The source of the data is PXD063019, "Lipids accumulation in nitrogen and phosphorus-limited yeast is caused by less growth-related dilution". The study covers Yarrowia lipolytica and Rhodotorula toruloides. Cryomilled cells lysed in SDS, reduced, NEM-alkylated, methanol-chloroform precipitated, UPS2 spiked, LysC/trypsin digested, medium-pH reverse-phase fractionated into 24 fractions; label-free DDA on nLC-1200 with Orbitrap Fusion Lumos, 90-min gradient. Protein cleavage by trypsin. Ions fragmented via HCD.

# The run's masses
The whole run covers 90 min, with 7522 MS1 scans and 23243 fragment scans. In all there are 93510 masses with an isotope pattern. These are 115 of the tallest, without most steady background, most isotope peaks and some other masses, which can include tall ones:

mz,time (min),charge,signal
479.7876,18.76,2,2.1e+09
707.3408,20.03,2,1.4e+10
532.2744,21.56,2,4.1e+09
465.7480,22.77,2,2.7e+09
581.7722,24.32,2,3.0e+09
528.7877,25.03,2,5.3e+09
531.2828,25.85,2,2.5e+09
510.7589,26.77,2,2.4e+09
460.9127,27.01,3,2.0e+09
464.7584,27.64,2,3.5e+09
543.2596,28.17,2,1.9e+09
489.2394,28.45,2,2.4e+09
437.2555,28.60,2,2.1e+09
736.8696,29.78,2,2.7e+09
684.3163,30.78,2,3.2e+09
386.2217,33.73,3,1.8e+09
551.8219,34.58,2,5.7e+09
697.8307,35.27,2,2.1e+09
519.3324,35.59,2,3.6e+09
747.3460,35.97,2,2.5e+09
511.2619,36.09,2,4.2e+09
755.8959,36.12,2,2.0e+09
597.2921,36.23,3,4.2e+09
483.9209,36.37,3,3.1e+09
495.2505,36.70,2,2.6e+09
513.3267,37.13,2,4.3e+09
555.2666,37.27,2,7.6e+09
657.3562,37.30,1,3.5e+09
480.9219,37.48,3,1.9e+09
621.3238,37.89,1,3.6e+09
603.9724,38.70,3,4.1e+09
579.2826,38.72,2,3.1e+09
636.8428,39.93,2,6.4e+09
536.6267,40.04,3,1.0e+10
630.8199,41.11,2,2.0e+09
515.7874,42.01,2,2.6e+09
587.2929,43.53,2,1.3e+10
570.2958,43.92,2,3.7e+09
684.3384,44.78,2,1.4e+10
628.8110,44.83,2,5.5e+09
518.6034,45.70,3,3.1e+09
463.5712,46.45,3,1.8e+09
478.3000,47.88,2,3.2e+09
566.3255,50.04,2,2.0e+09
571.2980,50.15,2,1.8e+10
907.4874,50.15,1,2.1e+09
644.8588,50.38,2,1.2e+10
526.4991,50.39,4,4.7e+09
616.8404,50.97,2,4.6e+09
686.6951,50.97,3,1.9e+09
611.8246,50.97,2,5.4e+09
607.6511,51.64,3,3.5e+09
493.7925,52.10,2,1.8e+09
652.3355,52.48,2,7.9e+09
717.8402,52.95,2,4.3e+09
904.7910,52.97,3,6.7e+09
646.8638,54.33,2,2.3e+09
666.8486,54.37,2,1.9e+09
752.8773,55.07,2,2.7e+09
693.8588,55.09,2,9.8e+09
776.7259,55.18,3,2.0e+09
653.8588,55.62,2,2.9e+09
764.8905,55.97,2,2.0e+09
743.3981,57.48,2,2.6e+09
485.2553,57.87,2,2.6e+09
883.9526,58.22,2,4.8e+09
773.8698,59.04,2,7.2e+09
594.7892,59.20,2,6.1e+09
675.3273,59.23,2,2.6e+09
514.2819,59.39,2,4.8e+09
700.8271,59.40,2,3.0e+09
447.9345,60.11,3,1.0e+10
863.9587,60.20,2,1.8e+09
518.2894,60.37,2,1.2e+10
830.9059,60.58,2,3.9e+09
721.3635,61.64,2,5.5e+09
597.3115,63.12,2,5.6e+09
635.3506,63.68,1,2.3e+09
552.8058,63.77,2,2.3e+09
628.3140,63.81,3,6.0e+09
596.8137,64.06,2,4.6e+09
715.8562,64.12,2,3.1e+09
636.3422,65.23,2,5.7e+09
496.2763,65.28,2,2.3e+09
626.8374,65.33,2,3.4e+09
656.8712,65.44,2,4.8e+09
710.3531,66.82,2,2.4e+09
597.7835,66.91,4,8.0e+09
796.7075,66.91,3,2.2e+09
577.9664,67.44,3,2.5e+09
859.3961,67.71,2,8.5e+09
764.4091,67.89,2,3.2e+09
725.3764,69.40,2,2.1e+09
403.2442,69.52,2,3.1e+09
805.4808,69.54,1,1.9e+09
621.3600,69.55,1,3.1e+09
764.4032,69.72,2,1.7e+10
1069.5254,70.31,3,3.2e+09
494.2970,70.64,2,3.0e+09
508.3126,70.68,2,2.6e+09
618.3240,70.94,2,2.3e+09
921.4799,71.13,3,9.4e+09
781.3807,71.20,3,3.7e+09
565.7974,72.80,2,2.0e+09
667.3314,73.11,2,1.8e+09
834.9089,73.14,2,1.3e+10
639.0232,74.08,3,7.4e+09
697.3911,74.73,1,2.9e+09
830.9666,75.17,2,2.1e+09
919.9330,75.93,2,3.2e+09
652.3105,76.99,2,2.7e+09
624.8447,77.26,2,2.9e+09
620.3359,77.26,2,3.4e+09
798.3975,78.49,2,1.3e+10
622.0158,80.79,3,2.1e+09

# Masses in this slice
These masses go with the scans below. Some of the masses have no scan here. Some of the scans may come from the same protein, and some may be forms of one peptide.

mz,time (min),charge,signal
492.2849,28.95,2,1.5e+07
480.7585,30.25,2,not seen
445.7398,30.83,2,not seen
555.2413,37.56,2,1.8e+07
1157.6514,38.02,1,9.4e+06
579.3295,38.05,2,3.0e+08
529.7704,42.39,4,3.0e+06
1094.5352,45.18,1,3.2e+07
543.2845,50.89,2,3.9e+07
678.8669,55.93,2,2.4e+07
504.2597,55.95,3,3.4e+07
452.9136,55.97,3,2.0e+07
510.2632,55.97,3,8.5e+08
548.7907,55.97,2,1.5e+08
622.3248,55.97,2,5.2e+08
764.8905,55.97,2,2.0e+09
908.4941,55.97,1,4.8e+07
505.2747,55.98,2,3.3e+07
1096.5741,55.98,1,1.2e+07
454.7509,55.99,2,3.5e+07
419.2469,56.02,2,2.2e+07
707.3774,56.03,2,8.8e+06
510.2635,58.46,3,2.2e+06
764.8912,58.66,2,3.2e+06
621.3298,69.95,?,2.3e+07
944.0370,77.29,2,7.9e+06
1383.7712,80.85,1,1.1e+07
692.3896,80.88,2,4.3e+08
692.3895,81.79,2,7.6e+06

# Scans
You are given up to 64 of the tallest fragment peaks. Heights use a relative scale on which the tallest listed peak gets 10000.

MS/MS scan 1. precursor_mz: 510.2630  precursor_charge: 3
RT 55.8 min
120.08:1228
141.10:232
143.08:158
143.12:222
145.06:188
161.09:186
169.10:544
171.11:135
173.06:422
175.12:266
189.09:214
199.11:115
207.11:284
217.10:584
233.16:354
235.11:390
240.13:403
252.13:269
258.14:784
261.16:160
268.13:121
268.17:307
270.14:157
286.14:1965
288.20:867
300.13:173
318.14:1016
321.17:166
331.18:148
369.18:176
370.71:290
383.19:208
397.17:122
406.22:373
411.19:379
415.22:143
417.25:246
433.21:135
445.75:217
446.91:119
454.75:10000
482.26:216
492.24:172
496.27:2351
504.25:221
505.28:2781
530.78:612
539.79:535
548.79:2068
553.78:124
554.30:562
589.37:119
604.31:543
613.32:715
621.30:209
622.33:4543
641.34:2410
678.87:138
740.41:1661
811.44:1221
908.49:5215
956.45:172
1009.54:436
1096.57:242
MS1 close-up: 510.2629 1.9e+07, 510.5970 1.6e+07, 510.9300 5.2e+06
Proposed peptide: DGIFSTPAVSHEIR [secure, 99%]
Labelled peaks: 454.75 [y8^2+], 908.49 [y8], 622.33 [y11^2+], 505.28 [y9^2+], 641.34 [y5], 496.27 [y9-H2O^2+], 548.79 [y10^2+], 286.14 [b3], 740.41 [y6], 120.08 [imm. F], 811.44 [y7], 288.20 [y2], 258.14 [a3], 613.32 [y11-H2O^2+], 217.10 [internal FS-H2O], 554.30 [y4], 169.10 [internal PA], 539.79 [y10-H2O^2+], 1009.54 [y9], 173.06 [b2], 235.11 [internal FS], 406.22 [y7^2+], 233.16 [internal IF-CO], 268.17 [internal PAV], 370.71 [y6^2+], 207.11 [internal FS-CO], 252.13 [internal TPA-H2O], 175.12 [y1], 417.25 [y3], 1096.57 [y10], 141.10 [internal PA-CO], 143.12 [internal GI-CO], 445.75 [y8-H2O^2+], 189.09 [internal ST], 621.30 [internal PAVSHE], 145.06 [a2], 161.09 [internal ST-CO], 321.17 [y5^2+], 261.16 [internal IF], 270.14 [internal TPA], 415.22 [y11^3+], 678.87 [y12^2+], 433.21 [b4], 171.11 [internal GI], 268.13 [b3-H2O], 199.11 [internal TP]

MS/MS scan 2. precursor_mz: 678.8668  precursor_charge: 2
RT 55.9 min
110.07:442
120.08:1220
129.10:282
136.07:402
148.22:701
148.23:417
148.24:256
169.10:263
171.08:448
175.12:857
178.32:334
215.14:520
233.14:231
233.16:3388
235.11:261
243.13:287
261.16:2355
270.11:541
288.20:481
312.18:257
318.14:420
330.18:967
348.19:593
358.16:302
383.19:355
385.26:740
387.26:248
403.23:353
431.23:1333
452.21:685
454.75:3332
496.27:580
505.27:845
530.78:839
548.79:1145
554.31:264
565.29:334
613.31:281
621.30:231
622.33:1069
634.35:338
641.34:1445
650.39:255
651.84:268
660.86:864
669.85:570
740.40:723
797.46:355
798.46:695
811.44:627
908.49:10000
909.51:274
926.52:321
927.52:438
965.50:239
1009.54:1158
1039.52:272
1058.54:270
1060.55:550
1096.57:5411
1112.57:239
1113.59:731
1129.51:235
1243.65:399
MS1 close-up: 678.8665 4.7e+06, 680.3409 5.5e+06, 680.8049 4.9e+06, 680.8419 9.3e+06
Relative to scan 1, the neutral mass is about 172.05 Da lighter. Recurring here: that scan's y7, y8, y8^2+, y9, y9^2+, y10, y10^2+ and y11^2+. Shifted by that mass: scan 1's b4 to 261.16 (b2 here).
Proposed peptide: IFSTPAVSHEIR [secure, 99%]
Labelled peaks: 908.49 [y8], 1096.57 [y10], 233.16 [a2], 454.75 [y8^2+], 261.16 [b2], 641.34 [y5], 431.23 [b4-H2O], 120.08 [imm. F], 1009.54 [y9], 548.79 [y10^2+], 622.33 [y11^2+], 330.18 [b3-H2O], 175.12 [y1], 505.27 [y9^2+], 740.40 [y6], 811.44 [y7], 348.19 [b3], 496.27 [y9-H2O^2+], 669.85 [prec-H2O^2+], 215.14 [internal EI-CO], 288.20 [y2], 110.07 [imm. H], 1243.65 [y11], 243.13 [internal EI], 613.31 [y11-H2O^2+], 554.31 [y4], 169.10 [internal PA], 235.11 [internal FS], 621.30 [internal PAVSHE]

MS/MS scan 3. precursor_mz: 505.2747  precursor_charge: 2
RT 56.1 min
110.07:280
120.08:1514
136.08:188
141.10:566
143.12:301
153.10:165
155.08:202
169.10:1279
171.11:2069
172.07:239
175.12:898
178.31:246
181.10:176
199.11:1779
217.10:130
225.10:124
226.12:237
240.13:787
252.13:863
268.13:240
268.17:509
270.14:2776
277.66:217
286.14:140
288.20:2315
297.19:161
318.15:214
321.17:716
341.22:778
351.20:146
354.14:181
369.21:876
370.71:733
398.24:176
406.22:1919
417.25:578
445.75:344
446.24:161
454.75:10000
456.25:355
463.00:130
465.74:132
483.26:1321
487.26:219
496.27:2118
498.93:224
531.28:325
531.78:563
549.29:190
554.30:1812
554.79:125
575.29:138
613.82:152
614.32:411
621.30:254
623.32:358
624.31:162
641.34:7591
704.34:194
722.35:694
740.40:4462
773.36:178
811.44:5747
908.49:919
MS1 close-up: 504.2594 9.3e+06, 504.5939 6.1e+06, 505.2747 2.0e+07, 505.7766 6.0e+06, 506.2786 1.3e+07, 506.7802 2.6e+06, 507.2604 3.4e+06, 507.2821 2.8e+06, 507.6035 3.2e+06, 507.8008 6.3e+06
Against scan 2, this peptide measures about 347.18 Da lighter. Shared peaks include scan 2's y1, y2, y4, y5, y6, y7, y8 and y8^2+.
Proposed peptide: TPAVSHEIR [secure, 99%]
Labelled peaks: 454.75 [y8^2+], 641.34 [y5], 811.44 [y7], 740.40 [y6], 270.14 [b3], 288.20 [y2], 496.27 [prec-H2O^2+], 171.11 [a2], 406.22 [y7^2+], 554.30 [y4], 199.11 [b2], 169.10 [internal PA], 908.49 [y8], 175.12 [y1], 369.21 [b4], 252.13 [b3-H2O], 341.22 [a4], 370.71 [y6^2+], 321.17 [y5^2+], 722.35 [b7], 417.25 [y3], 141.10 [internal PA-CO], 268.17 [internal PAV], 623.32 [y5-H2O], 456.25 [b5], 445.75 [y8-H2O^2+], 110.07 [imm. H], 621.30 [internal PAVSHE], 277.66 [y4^2+], 704.34 [b7-H2O], 354.14 [internal SHE], 181.10 [b2-H2O], 624.31 [y5-NH3], 446.24 [y8-NH3^2+], 351.20 [b4-H2O], 575.29 [b6-H2O], 225.10 [internal SH]

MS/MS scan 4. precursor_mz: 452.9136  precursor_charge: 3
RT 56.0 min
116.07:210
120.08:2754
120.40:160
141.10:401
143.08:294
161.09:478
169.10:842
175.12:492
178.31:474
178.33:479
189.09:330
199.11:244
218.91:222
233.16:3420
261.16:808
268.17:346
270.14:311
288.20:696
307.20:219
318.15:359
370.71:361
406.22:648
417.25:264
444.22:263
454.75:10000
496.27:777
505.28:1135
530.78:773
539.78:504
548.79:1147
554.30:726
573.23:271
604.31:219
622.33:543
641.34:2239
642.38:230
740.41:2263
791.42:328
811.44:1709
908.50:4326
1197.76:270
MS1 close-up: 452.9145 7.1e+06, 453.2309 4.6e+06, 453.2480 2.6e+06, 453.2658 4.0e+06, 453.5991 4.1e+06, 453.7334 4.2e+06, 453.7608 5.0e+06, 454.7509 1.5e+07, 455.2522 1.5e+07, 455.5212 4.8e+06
Same neutral mass as scan 2, in a different charge state and at about the same time. Recurring here: scan 2's y5, y6, y7, y8, y8^2+, y9^2+, y10^2+ and y11^2+.
Proposed peptide: IFSTPAVSHEIR [secure, 99%]
Labelled peaks: 454.75 [y8^2+], 908.50 [y8], 233.16 [a2], 120.08 [imm. F], 740.41 [y6], 641.34 [y5], 811.44 [y7], 548.79 [y10^2+], 505.28 [y9^2+], 169.10 [internal PA], 261.16 [b2], 496.27 [y9-H2O^2+], 554.30 [y4], 288.20 [y2], 406.22 [y7^2+], 622.33 [y11^2+], 539.78 [y10-H2O^2+], 175.12 [y1], 161.09 [internal ST-CO], 141.10 [internal PA-CO], 370.71 [y6^2+], 268.17 [internal PAV], 189.09 [internal ST], 270.14 [internal TPA], 417.25 [y3], 199.11 [internal TP]

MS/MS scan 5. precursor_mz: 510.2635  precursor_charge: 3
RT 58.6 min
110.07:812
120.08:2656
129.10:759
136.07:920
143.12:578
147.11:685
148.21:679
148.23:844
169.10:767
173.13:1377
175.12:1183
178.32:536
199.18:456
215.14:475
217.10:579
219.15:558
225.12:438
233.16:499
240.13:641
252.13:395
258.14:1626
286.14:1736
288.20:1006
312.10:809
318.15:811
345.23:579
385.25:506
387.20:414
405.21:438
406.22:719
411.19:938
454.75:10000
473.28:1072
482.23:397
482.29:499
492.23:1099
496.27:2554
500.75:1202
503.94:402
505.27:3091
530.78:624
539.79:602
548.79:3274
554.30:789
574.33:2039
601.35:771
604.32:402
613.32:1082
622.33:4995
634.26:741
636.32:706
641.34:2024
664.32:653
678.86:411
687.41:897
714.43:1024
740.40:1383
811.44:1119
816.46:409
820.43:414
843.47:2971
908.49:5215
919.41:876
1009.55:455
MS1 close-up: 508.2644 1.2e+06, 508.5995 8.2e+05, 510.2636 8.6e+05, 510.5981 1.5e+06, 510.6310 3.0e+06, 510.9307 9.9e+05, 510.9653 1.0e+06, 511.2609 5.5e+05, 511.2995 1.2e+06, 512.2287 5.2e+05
Same precursor as scan 1, but 3 min later. Recurring here: scan 1's y7^2+, y8, y8^2+, y9, y9^2+, y10^2+, y11^2+ and y12^2+.
Proposed peptide: DGIFSTPAVSHEIR [secure, 99%]
Labelled peaks: 454.75 [y8^2+], 908.49 [y8], 622.33 [y11^2+], 548.79 [y10^2+], 505.27 [y9^2+], 120.08 [imm. F], 496.27 [y9-H2O^2+], 641.34 [y5], 286.14 [b3], 258.14 [a3], 740.40 [y6], 175.12 [y1], 811.44 [y7], 613.32 [y11-H2O^2+], 288.20 [y2], 110.07 [imm. H], 554.30 [y4], 169.10 [internal PA], 406.22 [y7^2+], 539.79 [y10-H2O^2+], 1009.55 [y9], 405.21 [internal GIFS], 678.86 [y12^2+]
Apparently also in the isolation window: ALRPYLEITQAVR, charge 3, m/z 510.63; its peaks: 345.23 [y3], 473.28 [y4], 574.33 [y5], 601.35 [b5], 687.41 [y6], 714.43 [b6], 843.47 [b7]

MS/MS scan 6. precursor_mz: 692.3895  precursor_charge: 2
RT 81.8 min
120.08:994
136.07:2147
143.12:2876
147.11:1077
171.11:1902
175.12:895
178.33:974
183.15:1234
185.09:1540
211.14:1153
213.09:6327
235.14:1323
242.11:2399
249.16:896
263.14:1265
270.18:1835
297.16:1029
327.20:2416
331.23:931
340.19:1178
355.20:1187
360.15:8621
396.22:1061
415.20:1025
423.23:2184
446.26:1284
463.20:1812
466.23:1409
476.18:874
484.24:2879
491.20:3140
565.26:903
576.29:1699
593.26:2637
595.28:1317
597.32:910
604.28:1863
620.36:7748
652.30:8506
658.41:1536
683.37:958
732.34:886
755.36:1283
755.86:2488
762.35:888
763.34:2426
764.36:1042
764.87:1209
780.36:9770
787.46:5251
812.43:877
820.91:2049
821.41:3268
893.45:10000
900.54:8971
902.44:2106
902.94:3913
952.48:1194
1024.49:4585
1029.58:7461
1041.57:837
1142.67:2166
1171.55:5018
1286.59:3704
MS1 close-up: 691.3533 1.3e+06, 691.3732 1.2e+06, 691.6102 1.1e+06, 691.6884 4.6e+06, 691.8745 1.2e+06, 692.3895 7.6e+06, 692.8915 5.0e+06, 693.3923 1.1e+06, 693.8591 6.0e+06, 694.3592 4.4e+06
Proposed peptide: SGPLEIEVIDAIK [secure, 99%]
Labelled peaks: 900.54 [y8], 620.36 [y11^2+], 1029.58 [y9], 787.46 [y7], 484.24 [b5], 327.20 [a4], 242.11 [b3], 1142.67 [y10], 658.41 [y6], 466.23 [b5-H2O], 446.26 [y4], 355.20 [b4], 340.19 [internal PLE], 147.11 [y1], 331.23 [y3], 597.32 [b6]

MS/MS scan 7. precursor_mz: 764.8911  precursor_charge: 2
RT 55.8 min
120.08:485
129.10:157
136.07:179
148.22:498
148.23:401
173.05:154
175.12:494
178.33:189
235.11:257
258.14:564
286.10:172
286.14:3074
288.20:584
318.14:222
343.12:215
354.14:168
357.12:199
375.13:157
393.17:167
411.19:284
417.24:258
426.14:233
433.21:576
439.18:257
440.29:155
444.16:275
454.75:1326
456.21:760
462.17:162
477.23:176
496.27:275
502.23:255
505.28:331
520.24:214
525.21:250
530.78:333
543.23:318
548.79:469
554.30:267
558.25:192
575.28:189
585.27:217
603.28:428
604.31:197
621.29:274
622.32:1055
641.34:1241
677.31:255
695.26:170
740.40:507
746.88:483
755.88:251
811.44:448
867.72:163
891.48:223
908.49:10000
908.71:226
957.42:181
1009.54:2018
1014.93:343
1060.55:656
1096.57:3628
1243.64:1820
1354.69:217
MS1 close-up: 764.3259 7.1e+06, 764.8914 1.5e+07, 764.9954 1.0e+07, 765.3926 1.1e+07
The same neutral mass as scan 1, in a different charge state and at about the same time. Recurring here: scan 1's y7, y8, y8^2+, y9, y9^2+, y10, y10^2+ and y11^2+.
Proposed peptide: DGIFSTPAVSHEIR [secure, 99%]
Labelled peaks: 908.49 [y8], 1096.57 [y10], 286.14 [b3], 1009.54 [y9], 1243.64 [y11], 454.75 [y8^2+], 641.34 [y5], 622.32 [y11^2+], 288.20 [y2], 433.21 [b4], 258.14 [a3], 740.40 [y6], 175.12 [y1], 120.08 [imm. F], 548.79 [y10^2+], 811.44 [y7], 603.28 [b6-H2O], 505.28 [y9^2+], 496.27 [y9-H2O^2+], 621.29 [b6], 554.30 [y4], 417.24 [y3], 235.11 [internal FS], 502.23 [b5-H2O], 755.88 [prec-H2O^2+], 891.48 [y8-NH3], 520.24 [b5], 354.14 [internal SHE], 173.05 [b2]

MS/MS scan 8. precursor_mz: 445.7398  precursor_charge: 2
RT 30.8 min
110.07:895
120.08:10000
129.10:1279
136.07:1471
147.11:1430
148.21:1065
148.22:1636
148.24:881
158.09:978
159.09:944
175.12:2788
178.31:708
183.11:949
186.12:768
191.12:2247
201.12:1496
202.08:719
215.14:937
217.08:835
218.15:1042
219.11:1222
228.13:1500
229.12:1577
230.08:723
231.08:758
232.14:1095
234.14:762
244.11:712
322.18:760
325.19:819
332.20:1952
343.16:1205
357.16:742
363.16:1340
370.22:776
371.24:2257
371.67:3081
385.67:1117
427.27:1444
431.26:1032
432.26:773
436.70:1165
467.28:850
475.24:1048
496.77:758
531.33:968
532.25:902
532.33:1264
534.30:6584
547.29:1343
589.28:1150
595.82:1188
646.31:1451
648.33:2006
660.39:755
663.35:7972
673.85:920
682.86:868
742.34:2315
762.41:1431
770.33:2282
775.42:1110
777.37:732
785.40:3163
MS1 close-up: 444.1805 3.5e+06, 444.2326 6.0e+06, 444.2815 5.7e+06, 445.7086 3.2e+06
Proposed peptide: GAVEYPVR [probable, 85%]
Labelled peaks: 663.35 [y5], 534.30 [y4], 175.12 [y1], 371.24 [y3], 228.13 [b3], 136.07 [imm. Y], 646.31 [y5-NH3], 762.41 [y6], 158.09 [y1-NH3]

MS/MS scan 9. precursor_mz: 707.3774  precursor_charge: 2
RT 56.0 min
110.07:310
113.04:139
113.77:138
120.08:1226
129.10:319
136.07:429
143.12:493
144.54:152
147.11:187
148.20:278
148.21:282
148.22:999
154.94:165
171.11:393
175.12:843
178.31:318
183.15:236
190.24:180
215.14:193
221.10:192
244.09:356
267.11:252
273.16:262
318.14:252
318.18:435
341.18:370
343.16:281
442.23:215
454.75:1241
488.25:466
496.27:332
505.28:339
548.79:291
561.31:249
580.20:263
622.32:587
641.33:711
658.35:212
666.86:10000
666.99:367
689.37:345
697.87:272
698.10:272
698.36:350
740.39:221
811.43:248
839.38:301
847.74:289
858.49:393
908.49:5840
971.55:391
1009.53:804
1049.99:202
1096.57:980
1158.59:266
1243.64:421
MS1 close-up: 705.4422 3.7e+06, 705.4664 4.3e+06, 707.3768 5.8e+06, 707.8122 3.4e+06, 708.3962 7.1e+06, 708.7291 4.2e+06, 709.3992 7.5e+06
Compared with scan 2, the neutral mass is about 57.02 Da heavier. Recurring here: scan 2's y8, y8^2+, y9, y9^2+, y10, y10^2+, y11 and y11^2+. Moved by the same mass: that scan's b2 to 318.18 (b3 here).
Proposed peptide: GIFSTPAVSHEIR [secure, 99%]
Labelled peaks: 908.49 [y8], 454.75 [y8^2+], 120.08 [imm. F], 1096.57 [y10], 175.12 [y1], 1009.53 [y9], 641.33 [y5], 622.32 [y11^2+], 143.12 [a2], 488.25 [b5-H2O], 318.18 [b3], 1243.64 [y11], 171.11 [b2], 698.36 [prec-H2O^2+], 505.28 [y9^2+], 496.27 [y9-H2O^2+], 110.07 [imm. H], 548.79 [y10^2+], 267.11 [internal HE], 811.43 [y7], 740.39 [y6]

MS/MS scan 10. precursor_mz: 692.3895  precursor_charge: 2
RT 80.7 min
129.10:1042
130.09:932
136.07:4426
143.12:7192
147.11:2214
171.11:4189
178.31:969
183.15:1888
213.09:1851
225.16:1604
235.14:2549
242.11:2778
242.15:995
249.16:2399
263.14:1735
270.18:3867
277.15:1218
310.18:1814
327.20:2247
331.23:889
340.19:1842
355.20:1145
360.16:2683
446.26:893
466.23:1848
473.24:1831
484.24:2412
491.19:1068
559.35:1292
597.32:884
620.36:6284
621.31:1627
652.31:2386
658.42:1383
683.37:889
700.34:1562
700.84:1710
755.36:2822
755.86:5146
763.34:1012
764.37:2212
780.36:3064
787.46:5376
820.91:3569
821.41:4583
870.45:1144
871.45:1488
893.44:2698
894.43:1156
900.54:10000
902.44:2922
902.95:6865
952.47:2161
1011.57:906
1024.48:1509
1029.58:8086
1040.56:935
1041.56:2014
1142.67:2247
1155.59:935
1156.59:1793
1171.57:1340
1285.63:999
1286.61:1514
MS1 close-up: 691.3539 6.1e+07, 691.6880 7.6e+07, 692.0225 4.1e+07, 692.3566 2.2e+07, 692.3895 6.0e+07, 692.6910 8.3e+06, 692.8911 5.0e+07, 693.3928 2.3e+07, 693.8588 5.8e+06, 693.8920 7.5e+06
Same precursor as scan 6. The peaks in common include scan 6's y3, y4, y6, y7, y8, y9, y10 and y11^2+.
Proposed peptide: SGPLEIEVIDAIK [secure, 99%]
Labelled peaks: 900.54 [y8], 1029.58 [y9], 620.36 [y11^2+], 787.46 [y7], 242.11 [b3], 484.24 [b5], 327.20 [a4], 1142.67 [y10], 147.11 [y1], 466.23 [b5-H2O], 340.19 [internal PLE], 658.42 [y6], 559.35 [y5], 355.20 [b4], 129.10 [y1-H2O], 130.09 [y1-NH3], 1011.57 [y9-H2O], 446.26 [y4], 331.23 [y3], 597.32 [b6]

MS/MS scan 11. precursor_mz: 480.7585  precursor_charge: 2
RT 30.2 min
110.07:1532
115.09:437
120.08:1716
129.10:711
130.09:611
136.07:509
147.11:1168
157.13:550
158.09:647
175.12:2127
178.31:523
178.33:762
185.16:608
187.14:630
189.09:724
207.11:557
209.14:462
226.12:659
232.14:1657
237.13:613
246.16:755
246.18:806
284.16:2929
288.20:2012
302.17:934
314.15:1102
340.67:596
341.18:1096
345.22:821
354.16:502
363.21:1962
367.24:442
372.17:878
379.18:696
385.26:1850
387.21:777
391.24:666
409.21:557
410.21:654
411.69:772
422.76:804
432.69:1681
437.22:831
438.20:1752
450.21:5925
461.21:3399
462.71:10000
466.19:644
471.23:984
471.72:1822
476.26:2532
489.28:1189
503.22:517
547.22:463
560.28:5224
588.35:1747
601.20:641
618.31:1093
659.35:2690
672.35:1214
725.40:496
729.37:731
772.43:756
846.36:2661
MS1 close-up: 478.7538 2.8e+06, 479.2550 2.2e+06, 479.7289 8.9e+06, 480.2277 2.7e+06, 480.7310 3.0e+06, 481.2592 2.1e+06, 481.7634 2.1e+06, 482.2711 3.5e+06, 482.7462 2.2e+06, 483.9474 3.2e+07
Proposed peptide: STLVVGGDGR [secure, 99%]
Labelled peaks: 560.28 [y6], 461.21 [y5], 284.16 [b3-H2O], 659.35 [y7], 175.12 [y1], 232.14 [y2], 302.17 [b3], 772.43 [y8], 729.37 [b8], 189.09 [b2], 158.09 [y1-NH3]

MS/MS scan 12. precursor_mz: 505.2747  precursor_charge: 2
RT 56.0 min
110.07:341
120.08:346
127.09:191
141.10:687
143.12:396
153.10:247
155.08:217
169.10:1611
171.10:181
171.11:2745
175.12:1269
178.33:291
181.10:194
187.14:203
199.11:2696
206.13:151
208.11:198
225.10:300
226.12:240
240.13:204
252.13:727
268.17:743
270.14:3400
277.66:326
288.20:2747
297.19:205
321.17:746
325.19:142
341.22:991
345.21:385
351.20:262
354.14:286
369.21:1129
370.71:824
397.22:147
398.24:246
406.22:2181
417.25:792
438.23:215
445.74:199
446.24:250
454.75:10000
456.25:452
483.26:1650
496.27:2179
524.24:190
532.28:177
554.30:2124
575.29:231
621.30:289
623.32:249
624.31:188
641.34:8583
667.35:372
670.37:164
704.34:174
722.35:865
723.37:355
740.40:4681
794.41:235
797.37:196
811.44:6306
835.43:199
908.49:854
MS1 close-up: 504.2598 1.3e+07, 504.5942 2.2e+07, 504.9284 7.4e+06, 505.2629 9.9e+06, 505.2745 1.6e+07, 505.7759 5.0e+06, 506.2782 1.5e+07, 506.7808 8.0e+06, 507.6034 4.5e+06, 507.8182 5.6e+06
The same precursor as scan 3 and at about the same time. Recurring here: scan 3's y5, y5^2+, y6, y6^2+, y7, y7^2+, y8 and y8^2+.
Proposed peptide: TPAVSHEIR [secure, 99%]
Labelled peaks: 454.75 [y8^2+], 641.34 [y5], 811.44 [y7], 740.40 [y6], 270.14 [b3], 288.20 [y2], 171.11 [a2], 199.11 [b2], 406.22 [y7^2+], 496.27 [prec-H2O^2+], 554.30 [y4], 169.10 [internal PA], 175.12 [y1], 369.21 [b4], 341.22 [a4], 722.35 [b7], 908.49 [y8], 370.71 [y6^2+], 417.25 [y3], 321.17 [y5^2+], 268.17 [internal PAV], 252.13 [b3-H2O], 141.10 [internal PA-CO], 456.25 [b5], 110.07 [imm. H], 277.66 [y4^2+], 225.10 [internal SH], 621.30 [internal PAVSHE], 354.14 [internal SHE], 351.20 [b4-H2O], 446.24 [y8-NH3^2+], 623.32 [y5-H2O], 794.41 [y7-NH3], 575.29 [b6-H2O], 438.23 [b5-H2O], 445.74 [y8-H2O^2+], 835.43 [b8], 181.10 [b2-H2O], 624.31 [y5-NH3], 704.34 [b7-H2O], 397.22 [y7-H2O^2+]

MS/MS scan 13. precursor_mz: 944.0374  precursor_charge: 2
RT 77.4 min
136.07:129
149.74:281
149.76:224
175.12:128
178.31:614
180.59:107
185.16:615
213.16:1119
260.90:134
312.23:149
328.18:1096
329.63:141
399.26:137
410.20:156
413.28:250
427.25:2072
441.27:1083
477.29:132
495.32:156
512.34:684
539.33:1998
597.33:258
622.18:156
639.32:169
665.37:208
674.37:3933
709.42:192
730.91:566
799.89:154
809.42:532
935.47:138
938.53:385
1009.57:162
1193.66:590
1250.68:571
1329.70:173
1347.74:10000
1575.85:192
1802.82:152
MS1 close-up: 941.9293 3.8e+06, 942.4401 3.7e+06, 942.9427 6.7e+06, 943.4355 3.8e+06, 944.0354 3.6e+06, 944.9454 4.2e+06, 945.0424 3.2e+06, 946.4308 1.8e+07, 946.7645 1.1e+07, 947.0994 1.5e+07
Proposed peptide: VLVDIPGPSATQGLPPGLR [secure, 99%]
Labelled peaks: 1347.74 [y14], 674.37 [y14^2+], 427.25 [b4], 539.33 [y5], 213.16 [b2], 328.18 [internal LVD], 441.27 [internal LVDI], 185.16 [a2], 1193.66 [y12], 1250.68 [y13], 730.91 [y15^2+], 938.53 [y9], 597.33 [y12^2+], 665.37 [y14-H2O^2+], 1575.85 [y16], 709.42 [y7], 1009.57 [y10], 410.20 [internal PGPSA], 312.23 [b3], 399.26 [a4], 175.12 [y1]

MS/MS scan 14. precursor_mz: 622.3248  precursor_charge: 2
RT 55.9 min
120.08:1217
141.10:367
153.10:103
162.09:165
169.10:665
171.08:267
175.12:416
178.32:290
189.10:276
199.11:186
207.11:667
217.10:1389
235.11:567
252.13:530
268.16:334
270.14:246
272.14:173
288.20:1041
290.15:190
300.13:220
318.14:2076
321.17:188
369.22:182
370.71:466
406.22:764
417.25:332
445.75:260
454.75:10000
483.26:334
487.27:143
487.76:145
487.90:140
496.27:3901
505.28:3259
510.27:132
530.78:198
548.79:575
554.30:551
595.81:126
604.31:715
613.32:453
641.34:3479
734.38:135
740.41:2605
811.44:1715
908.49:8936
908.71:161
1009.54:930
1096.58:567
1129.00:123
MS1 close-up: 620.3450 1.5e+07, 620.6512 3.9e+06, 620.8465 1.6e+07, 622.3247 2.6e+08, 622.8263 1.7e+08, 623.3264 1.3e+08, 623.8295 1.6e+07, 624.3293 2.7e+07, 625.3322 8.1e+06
Relative to scan 4, this peptide measures about 113.08 Da lighter. The two peak together, so the shorter may have broken off the longer in the ion source. The peaks in common include scan 4's y6, y6^2+, y7, y7^2+, y8, y8^2+, y9^2+ and y10^2+.
Proposed peptide: FSTPAVSHEIR [secure, 99%]
Labelled peaks: 454.75 [y8^2+], 908.49 [y8], 496.27 [y9-H2O^2+], 641.34 [y5], 505.28 [y9^2+], 740.41 [y6], 318.14 [b3-H2O], 811.44 [y7], 217.10 [b2-H2O], 120.08 [imm. F], 288.20 [y2], 1009.54 [y9], 406.22 [y7^2+], 207.11 [a2], 169.10 [internal PA], 548.79 [y10^2+], 1096.58 [y10], 235.11 [b2], 554.30 [y4], 252.13 [internal TPA-H2O], 370.71 [y6^2+], 613.32 [prec-H2O^2+], 175.12 [y1], 141.10 [internal PA-CO], 268.16 [internal PAV], 417.25 [y3], 445.75 [y8-H2O^2+], 270.14 [internal TPA], 321.17 [y5^2+], 199.11 [internal TP], 369.22 [internal TPAV]

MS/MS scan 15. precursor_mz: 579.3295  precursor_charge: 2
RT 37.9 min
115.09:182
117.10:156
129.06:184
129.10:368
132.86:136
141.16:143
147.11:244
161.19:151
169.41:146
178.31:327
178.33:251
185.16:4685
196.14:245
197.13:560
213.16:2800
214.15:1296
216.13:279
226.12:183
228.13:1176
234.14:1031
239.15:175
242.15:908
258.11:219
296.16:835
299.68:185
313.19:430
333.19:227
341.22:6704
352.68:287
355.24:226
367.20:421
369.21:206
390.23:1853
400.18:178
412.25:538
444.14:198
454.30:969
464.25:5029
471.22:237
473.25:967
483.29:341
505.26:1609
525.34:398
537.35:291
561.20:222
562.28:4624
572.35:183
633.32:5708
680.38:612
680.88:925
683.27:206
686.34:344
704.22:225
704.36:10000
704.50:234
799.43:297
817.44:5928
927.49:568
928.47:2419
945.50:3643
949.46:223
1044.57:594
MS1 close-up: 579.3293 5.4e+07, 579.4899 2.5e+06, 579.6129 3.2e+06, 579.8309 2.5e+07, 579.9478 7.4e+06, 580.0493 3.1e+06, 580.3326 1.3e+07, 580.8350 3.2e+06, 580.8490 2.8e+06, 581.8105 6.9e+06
Proposed peptide: IVQIAAGN(+0.98)GVSK [secure, 99%]
Labelled peaks: 704.36 [y8], 341.22 [b3], 817.44 [y9], 633.32 [y7], 464.25 [y10-H2O^2+], 185.16 [a2], 562.28 [y6], 945.50 [y10], 213.16 [b2], 928.47 [y10-NH3], 390.23 [y4], 505.26 [y5], 214.15 [internal QI-CO], 228.13 [internal VQ], 234.14 [y2], 454.30 [b4], 473.25 [y10^2+], 242.15 [internal QI], 1044.57 [y11], 927.49 [y10-H2O], 412.25 [internal VQIA], 313.19 [internal QIA], 525.34 [b5], 129.10 [y1-H2O], 686.34 [y8-H2O], 799.43 [y9-H2O], 352.68 [y8^2+], 216.13 [y2-H2O], 147.11 [y1], 129.06 [internal AG]

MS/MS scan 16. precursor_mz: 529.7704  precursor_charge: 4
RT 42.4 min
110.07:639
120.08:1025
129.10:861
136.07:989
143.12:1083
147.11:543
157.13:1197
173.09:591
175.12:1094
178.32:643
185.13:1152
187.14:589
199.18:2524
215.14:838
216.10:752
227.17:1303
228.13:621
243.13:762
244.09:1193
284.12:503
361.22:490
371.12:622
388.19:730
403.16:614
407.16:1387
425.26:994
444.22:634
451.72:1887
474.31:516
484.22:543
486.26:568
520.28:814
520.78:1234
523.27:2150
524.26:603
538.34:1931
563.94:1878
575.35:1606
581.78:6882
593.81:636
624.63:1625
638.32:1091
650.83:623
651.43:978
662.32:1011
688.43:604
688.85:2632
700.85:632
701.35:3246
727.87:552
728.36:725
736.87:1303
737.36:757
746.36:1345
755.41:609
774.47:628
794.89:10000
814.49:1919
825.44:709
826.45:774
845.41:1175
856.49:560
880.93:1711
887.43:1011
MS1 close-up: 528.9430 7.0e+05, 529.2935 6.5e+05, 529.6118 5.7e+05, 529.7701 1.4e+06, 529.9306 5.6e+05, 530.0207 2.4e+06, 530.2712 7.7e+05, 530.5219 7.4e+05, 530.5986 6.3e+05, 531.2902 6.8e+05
Proposed peptide: ILEATPDTLPHRPSM(+15.99)HER [secure, 99%]
Labelled peaks: 794.89 [y13^2+], 581.78 [y9^2+], 688.85 [y11^2+], 199.18 [a2], 563.94 [y14^3+], 880.93 [y15^2+], 746.36 [y12^2+], 227.17 [b2], 845.41 [y14^2+], 175.12 [y1], 638.32 [y10^2+], 215.14 [internal TL], 243.13 [internal LE], 388.19 [y9^3+], 110.07 [imm. H], 524.26 [y4-CH4SO], 173.09 [internal AT], 187.14 [internal TL-CO]
Apparently also in the isolation window: NEYILLHR, charge 2, m/z 529.29; its peaks: 244.09 [b2], 407.16 [b3], 425.26 [y3], 538.34 [y4], 651.43 [y5], 814.49 [y6]

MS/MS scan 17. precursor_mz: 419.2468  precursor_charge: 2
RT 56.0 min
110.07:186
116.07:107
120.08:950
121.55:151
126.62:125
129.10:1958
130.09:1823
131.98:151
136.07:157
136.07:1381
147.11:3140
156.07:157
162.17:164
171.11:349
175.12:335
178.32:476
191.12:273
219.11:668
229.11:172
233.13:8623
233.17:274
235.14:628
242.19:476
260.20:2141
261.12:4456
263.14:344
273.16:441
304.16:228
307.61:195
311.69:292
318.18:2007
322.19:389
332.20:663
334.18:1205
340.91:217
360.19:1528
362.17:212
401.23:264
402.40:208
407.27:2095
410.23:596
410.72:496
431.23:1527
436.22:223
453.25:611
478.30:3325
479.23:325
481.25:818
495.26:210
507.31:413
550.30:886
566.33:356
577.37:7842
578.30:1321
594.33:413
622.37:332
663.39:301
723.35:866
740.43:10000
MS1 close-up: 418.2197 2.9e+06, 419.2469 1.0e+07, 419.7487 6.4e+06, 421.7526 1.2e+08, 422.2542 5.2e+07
Proposed peptide: PYVAFLK [secure, 98%]
Labelled peaks: 740.43 [y6], 233.13 [a2], 577.37 [y5], 261.12 [b2], 478.30 [y4], 147.11 [y1], 260.20 [y2], 407.27 [y3], 318.18 [internal VAF], 129.10 [y1-H2O], 130.09 [y1-NH3], 360.19 [b3], 431.23 [b4], 136.07 [imm. Y], 578.30 [b5], 334.18 [internal YVA], 120.08 [imm. F], 550.30 [a5], 481.25 [internal YVAF], 219.11 [internal AF], 332.20 [a3], 235.14 [internal YV-CO], 242.19 [y2-H2O], 171.11 [internal VA], 263.14 [internal YV], 191.12 [internal AF-CO]

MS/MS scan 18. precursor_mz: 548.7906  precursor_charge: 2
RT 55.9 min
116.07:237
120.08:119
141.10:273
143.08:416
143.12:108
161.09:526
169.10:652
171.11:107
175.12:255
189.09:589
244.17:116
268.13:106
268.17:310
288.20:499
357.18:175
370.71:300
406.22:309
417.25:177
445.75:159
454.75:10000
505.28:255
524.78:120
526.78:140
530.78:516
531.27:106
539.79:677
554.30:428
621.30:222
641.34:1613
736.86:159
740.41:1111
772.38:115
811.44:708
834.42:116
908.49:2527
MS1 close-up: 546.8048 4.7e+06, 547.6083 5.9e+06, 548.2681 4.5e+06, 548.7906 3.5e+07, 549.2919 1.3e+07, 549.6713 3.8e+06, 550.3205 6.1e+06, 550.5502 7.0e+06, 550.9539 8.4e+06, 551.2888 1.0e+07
Compared with scan 3, the neutral mass is about 87.03 Da heavier. The two peak together, so the shorter may have broken off the longer in the ion source. Shared peaks include that scan's y4, y5, y6, y6^2+, y7, y7^2+, y8 and y8^2+. Moved by the same mass: scan 3's b3 to 357.18 (b4 here).
Proposed peptide: STPAVSHEIR [secure, 99%]
Labelled peaks: 454.75 [y8^2+], 908.49 [y8], 641.34 [y5], 740.41 [y6], 811.44 [y7], 539.79 [prec-H2O^2+], 169.10 [internal PA], 189.09 [b2], 161.09 [a2], 288.20 [y2], 554.30 [y4], 268.17 [internal PAV], 406.22 [y7^2+], 370.71 [y6^2+], 141.10 [internal PA-CO], 175.12 [y1], 505.28 [y9^2+], 621.30 [internal PAVSHE], 417.25 [y3], 357.18 [b4], 445.75 [y8-H2O^2+], 143.12 [internal AV-CO], 171.11 [internal AV], 268.13 [b3-H2O]

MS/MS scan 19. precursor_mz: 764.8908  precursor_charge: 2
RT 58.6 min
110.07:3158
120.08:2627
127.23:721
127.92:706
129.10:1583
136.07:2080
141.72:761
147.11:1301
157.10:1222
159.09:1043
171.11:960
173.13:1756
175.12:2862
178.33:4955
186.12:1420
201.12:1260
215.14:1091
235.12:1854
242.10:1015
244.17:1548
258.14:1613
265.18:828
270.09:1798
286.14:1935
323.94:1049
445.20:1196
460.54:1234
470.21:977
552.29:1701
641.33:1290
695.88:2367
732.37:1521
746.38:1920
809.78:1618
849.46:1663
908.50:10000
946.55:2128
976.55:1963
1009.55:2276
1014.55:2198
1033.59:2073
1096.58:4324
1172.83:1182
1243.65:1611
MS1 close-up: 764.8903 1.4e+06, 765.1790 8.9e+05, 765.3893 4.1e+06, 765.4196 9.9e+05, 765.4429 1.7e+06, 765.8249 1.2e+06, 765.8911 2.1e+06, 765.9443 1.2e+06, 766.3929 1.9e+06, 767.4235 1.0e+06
Same neutral mass as scan 1, in a different charge state, but 3 min later. Recurring here: that scan's b3, y1, y5, y8, y9 and y10.
Proposed peptide: DGIFSTPAVSHEIR [probable, 90%]
Labelled peaks: 908.50 [y8], 1096.58 [y10], 110.07 [imm. H], 175.12 [y1], 120.08 [imm. F], 1009.55 [y9], 286.14 [b3], 258.14 [a3], 1243.65 [y11], 641.33 [y5]

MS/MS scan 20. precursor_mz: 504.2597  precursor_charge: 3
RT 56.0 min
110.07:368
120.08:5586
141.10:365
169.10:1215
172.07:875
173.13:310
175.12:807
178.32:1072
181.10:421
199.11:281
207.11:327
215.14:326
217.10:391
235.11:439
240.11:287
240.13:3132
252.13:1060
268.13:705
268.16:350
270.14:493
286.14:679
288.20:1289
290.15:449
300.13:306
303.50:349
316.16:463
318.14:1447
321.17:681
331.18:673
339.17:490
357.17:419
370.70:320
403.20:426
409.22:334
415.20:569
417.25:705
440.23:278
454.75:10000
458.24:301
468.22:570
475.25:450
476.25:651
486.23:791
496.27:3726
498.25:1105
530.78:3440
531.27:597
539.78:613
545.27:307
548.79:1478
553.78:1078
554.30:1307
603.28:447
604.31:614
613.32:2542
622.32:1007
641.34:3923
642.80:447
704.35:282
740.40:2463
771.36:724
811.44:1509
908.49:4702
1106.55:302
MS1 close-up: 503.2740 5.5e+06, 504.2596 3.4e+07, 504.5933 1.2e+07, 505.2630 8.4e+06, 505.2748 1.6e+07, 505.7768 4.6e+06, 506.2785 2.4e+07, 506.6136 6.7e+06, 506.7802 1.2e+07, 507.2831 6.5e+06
Relative to scan 19, this peptide measures about 18.01 Da lighter. Shared peaks include that scan's b3, y1, y5 and y8.
Proposed peptide: DGIFST(-18.01)PAVSHEIR [probable, 85%]
Labelled peaks: 454.75 [y8^2+], 120.08 [imm. F], 908.49 [y8], 641.34 [y5], 496.27 [y9^2+], 530.78 [y10-H2O^2+], 613.32 [y11^2+], 740.40 [y6], 811.44 [y7], 318.14 [internal FST(-18.01)], 554.30 [y4], 288.20 [y2], 169.10 [internal PA], 498.25 [prec-H2O^3+], 252.13 [internal T(-18.01)PA], 175.12 [y1], 771.36 [b8], 268.13 [b3-H2O], 417.25 [y3], 321.17 [y5^2+], 286.14 [b3], 604.31 [y11-H2O^2+], 539.78 [y10^2+], 531.27 [y10-NH3^2+], 415.20 [b4-H2O], 339.17 [internal ST(-18.01)PA], 603.28 [b6], 235.11 [internal FS], 181.10 [internal T(-18.01)P], 217.10 [internal FS-H2O], 110.07 [imm. H], 141.10 [internal PA-CO], 409.22 [y11^3+], 207.11 [internal FS-CO], 370.70 [y6^2+], 300.13 [internal FST(-18.01)-H2O]

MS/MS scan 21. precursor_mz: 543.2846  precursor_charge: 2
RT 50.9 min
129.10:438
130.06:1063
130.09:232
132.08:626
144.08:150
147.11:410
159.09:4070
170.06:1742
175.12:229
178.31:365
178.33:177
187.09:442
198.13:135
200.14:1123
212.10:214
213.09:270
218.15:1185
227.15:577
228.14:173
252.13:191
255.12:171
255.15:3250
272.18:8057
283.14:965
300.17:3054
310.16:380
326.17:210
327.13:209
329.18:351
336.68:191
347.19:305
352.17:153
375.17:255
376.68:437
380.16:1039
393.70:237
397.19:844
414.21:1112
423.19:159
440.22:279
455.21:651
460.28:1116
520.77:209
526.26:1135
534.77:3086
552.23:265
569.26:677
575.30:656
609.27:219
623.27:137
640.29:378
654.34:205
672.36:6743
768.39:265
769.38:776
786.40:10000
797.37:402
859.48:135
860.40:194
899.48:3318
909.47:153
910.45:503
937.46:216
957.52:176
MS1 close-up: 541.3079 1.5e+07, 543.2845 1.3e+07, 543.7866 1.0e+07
Proposed peptide: WLNPDLEAK [secure, 99%]
Labelled peaks: 786.40 [y7], 272.18 [a2], 672.36 [y6], 159.09 [imm. W], 899.48 [y8], 534.77 [prec-NH3^2+], 300.17 [b2], 218.15 [y2], 460.28 [y4], 414.21 [b3], 397.19 [b3-NH3], 769.38 [y7-NH3], 575.30 [y5], 455.21 [internal PDLE], 129.10 [y1-H2O], 147.11 [y1], 329.18 [y3-H2O], 347.19 [y3], 440.22 [internal LNPD], 213.09 [internal PD], 768.39 [y7-H2O], 393.70 [y7^2+], 130.09 [y1-NH3], 609.27 [b5-NH3], 212.10 [internal NP], 326.17 [internal PDL], 327.13 [internal NPD], 654.34 [y6-H2O], 336.68 [y6^2+], 228.14 [internal LN]

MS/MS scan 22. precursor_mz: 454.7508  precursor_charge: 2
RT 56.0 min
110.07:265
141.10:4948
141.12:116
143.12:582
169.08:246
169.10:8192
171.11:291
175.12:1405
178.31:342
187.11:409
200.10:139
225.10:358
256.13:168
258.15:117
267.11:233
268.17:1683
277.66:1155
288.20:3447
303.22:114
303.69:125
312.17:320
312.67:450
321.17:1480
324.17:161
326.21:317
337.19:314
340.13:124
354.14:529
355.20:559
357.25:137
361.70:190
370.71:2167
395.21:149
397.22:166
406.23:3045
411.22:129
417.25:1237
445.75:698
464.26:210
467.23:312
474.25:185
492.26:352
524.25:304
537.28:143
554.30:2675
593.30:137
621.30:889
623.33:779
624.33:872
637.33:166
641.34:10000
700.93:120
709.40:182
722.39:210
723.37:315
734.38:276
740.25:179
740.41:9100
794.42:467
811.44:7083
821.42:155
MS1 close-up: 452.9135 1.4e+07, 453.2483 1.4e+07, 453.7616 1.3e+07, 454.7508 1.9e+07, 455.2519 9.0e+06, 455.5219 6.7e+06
Compared with scan 3, this peptide measures about 101.05 Da lighter. The two peak together, so the shorter may have broken off the longer in the ion source. Shared peaks include scan 3's y4, y4^2+, y5, y5^2+, y6, y6^2+, y7 and y7^2+. Moved by the same mass: that scan's b3 to 169.10 (b2 here), b4 to 268.17 (b3 here), b5 to 355.20 (b4 here), b7 to 621.30 (b6 here).
Proposed peptide: PAVSHEIR [secure, 99%]
Labelled peaks: 641.34 [y5], 740.41 [y6], 169.10 [b2], 811.44 [y7], 141.10 [a2], 288.20 [y2], 406.23 [y7^2+], 554.30 [y4], 370.71 [y6^2+], 268.17 [b3], 321.17 [y5^2+], 175.12 [y1], 417.25 [y3], 277.66 [y4^2+], 621.30 [b6], 623.33 [y5-H2O], 445.75 [prec-H2O^2+], 143.12 [internal AV-CO], 355.20 [b4], 354.14 [internal SHE], 794.42 [y7-NH3], 187.11 [internal VS], 225.10 [internal SH], 492.26 [b5], 337.19 [b4-H2O], 467.23 [internal SHEI], 171.11 [internal AV], 734.38 [b7], 110.07 [imm. H], 267.11 [internal HE], 464.26 [a5], 722.39 [y6-H2O], 361.70 [y6-H2O^2+], 474.25 [b5-H2O], 397.22 [y7-H2O^2+], 324.17 [internal VSH], 537.28 [y4-NH3], 258.15 [internal AVS]

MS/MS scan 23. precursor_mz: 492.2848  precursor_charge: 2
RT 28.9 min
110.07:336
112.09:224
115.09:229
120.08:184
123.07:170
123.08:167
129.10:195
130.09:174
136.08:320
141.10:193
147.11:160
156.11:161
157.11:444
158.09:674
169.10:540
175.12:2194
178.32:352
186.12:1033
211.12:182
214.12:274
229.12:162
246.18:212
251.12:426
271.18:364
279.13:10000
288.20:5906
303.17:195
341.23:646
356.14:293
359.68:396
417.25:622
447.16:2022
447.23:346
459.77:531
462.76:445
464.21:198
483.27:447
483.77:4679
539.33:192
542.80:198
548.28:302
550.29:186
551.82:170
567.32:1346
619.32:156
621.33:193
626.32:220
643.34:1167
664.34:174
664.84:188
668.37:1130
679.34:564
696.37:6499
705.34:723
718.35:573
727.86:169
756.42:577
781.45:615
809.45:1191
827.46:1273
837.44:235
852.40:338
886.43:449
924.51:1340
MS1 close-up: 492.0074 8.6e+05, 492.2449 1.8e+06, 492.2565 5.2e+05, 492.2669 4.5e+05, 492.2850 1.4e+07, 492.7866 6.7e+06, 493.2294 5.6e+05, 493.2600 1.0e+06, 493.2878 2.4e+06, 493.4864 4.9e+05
Proposed peptide: RALPEELR [secure, 99%]
Labelled peaks: 696.37 [b6], 288.20 [y2], 483.77 [prec-NH3^2+], 175.12 [y1], 567.32 [b5], 827.46 [y7], 809.45 [b7], 643.34 [y5], 668.37 [a6], 158.09 [y1-NH3], 341.23 [b3], 417.25 [y3], 781.45 [a7], 756.42 [y6], 679.34 [b6-NH3], 483.27 [prec-H2O^2+], 157.11 [y1-H2O], 271.18 [y2-NH3], 356.14 [internal PEE], 112.09 [imm. R-NH3], 539.33 [a5], 550.29 [b5-NH3], 211.12 [b2-NH3]

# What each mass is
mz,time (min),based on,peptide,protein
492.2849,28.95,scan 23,RALPEELR,BY PROTMAP: gi|472585162|gb|EMS22728.1| microfibrillar-associated protein 1 [Rhodosporidium toruloides NP11] gi|647400072|emb|CDR45177.1| RHTO0S10e06150g1_1 [Rhodosporidium toruloides] (A0A0K3CFS8)
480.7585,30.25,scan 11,STLVVGGDGR,"phosphoglucomutase (alpha-D-glucose-1,6-bisphosphate-dependent) (A0A0K3CLR6)"
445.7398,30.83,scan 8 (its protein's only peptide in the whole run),GAVEYPVR,RHTO0S10e01398g1_1 (A0A061BAB6) (rests on one peptide)
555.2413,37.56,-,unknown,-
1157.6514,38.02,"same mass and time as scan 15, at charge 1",IVQIAAGN(+0.98)GVSK,"phosphoglucomutase (alpha-D-glucose-1,6-bisphosphate-dependent) (A0A0K3CLR6)"
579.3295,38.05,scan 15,IVQIAAGN(+0.98)GVSK,"phosphoglucomutase (alpha-D-glucose-1,6-bisphosphate-dependent) (A0A0K3CLR6)"
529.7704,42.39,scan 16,ILEATPDTLPHRPSM(+15.99)HER,ubiquitinyl hydrolase 1 (A0A0K3C824)
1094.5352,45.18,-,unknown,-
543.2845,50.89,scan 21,WLNPDLEAK,ubiquitinyl hydrolase 1 (A0A0K3C824)
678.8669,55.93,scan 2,IFSTPAVSHEIR,"phosphoglucomutase (alpha-D-glucose-1,6-bisphosphate-dependent) (A0A0K3CLR6)"
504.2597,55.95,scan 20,DGIFST(-18.01)PAVSHEIR,"phosphoglucomutase (alpha-D-glucose-1,6-bisphosphate-dependent) (A0A0K3CLR6)"
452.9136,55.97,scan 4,IFSTPAVSHEIR,"phosphoglucomutase (alpha-D-glucose-1,6-bisphosphate-dependent) (A0A0K3CLR6)"
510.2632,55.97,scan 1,DGIFSTPAVSHEIR,"phosphoglucomutase (alpha-D-glucose-1,6-bisphosphate-dependent) (A0A0K3CLR6)"
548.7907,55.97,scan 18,STPAVSHEIR,"phosphoglucomutase (alpha-D-glucose-1,6-bisphosphate-dependent) (A0A0K3CLR6)"
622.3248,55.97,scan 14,FSTPAVSHEIR,"phosphoglucomutase (alpha-D-glucose-1,6-bisphosphate-dependent) (A0A0K3CLR6)"
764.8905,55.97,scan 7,DGIFSTPAVSHEIR,"phosphoglucomutase (alpha-D-glucose-1,6-bisphosphate-dependent) (A0A0K3CLR6)"
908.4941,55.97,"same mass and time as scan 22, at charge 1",PAVSHEIR,"phosphoglucomutase (alpha-D-glucose-1,6-bisphosphate-dependent) (A0A0K3CLR6)"
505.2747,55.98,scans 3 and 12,TPAVSHEIR,"phosphoglucomutase (alpha-D-glucose-1,6-bisphosphate-dependent) (A0A0K3CLR6)"
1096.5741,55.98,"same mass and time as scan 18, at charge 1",STPAVSHEIR,"phosphoglucomutase (alpha-D-glucose-1,6-bisphosphate-dependent) (A0A0K3CLR6)"
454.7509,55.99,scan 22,PAVSHEIR,"phosphoglucomutase (alpha-D-glucose-1,6-bisphosphate-dependent) (A0A0K3CLR6)"
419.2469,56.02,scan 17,PYVAFLK,"phosphoglucomutase (alpha-D-glucose-1,6-bisphosphate-dependent) (A0A0K3CLR6)"
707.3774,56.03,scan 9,GIFSTPAVSHEIR,"phosphoglucomutase (alpha-D-glucose-1,6-bisphosphate-dependent) (A0A0K3CLR6)"
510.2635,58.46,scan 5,DGIFSTPAVSHEIR,"phosphoglucomutase (alpha-D-glucose-1,6-bisphosphate-dependent) (A0A0K3CLR6)"
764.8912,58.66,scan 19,DGIFSTPAVSHEIR,"phosphoglucomutase (alpha-D-glucose-1,6-bisphosphate-dependent) (A0A0K3CLR6)"
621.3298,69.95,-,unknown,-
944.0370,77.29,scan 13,VLVDIPGPSATQGLPPGLR,ubiquitinyl hydrolase 1 (A0A0K3C824)
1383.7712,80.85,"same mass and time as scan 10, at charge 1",SGPLEIEVIDAIK,"phosphoglucomutase (alpha-D-glucose-1,6-bisphosphate-dependent) (A0A0K3CLR6)"
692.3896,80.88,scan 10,SGPLEIEVIDAIK,"phosphoglucomutase (alpha-D-glucose-1,6-bisphosphate-dependent) (A0A0K3CLR6)"
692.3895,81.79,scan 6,SGPLEIEVIDAIK,"phosphoglucomutase (alpha-D-glucose-1,6-bisphosphate-dependent) (A0A0K3CLR6)"

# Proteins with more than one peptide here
- Scans 1, 2, 3, 4, 5, 6, 7, 9, 10, 11, 12, 14, 15, 17, 18, 19, 20 and 22: 11 peptides of phosphoglucomutase (alpha-D-glucose-1,6-bisphosphate-dependent) (FGENESH: predicted gene_11.240, A0A0K3CLR6). These scans cover residues 1275-1284, 1294-1305, 1311-1324 and 1395-1414 of its 2206 residues.
- Scans 13, 16 and 21: 3 peptides of ubiquitinyl hydrolase 1 (FGENESH: predicted gene_3.166, A0A0K3C824). These scans cover residues 172-189, 484-502 and 580-588 of its 1101 residues.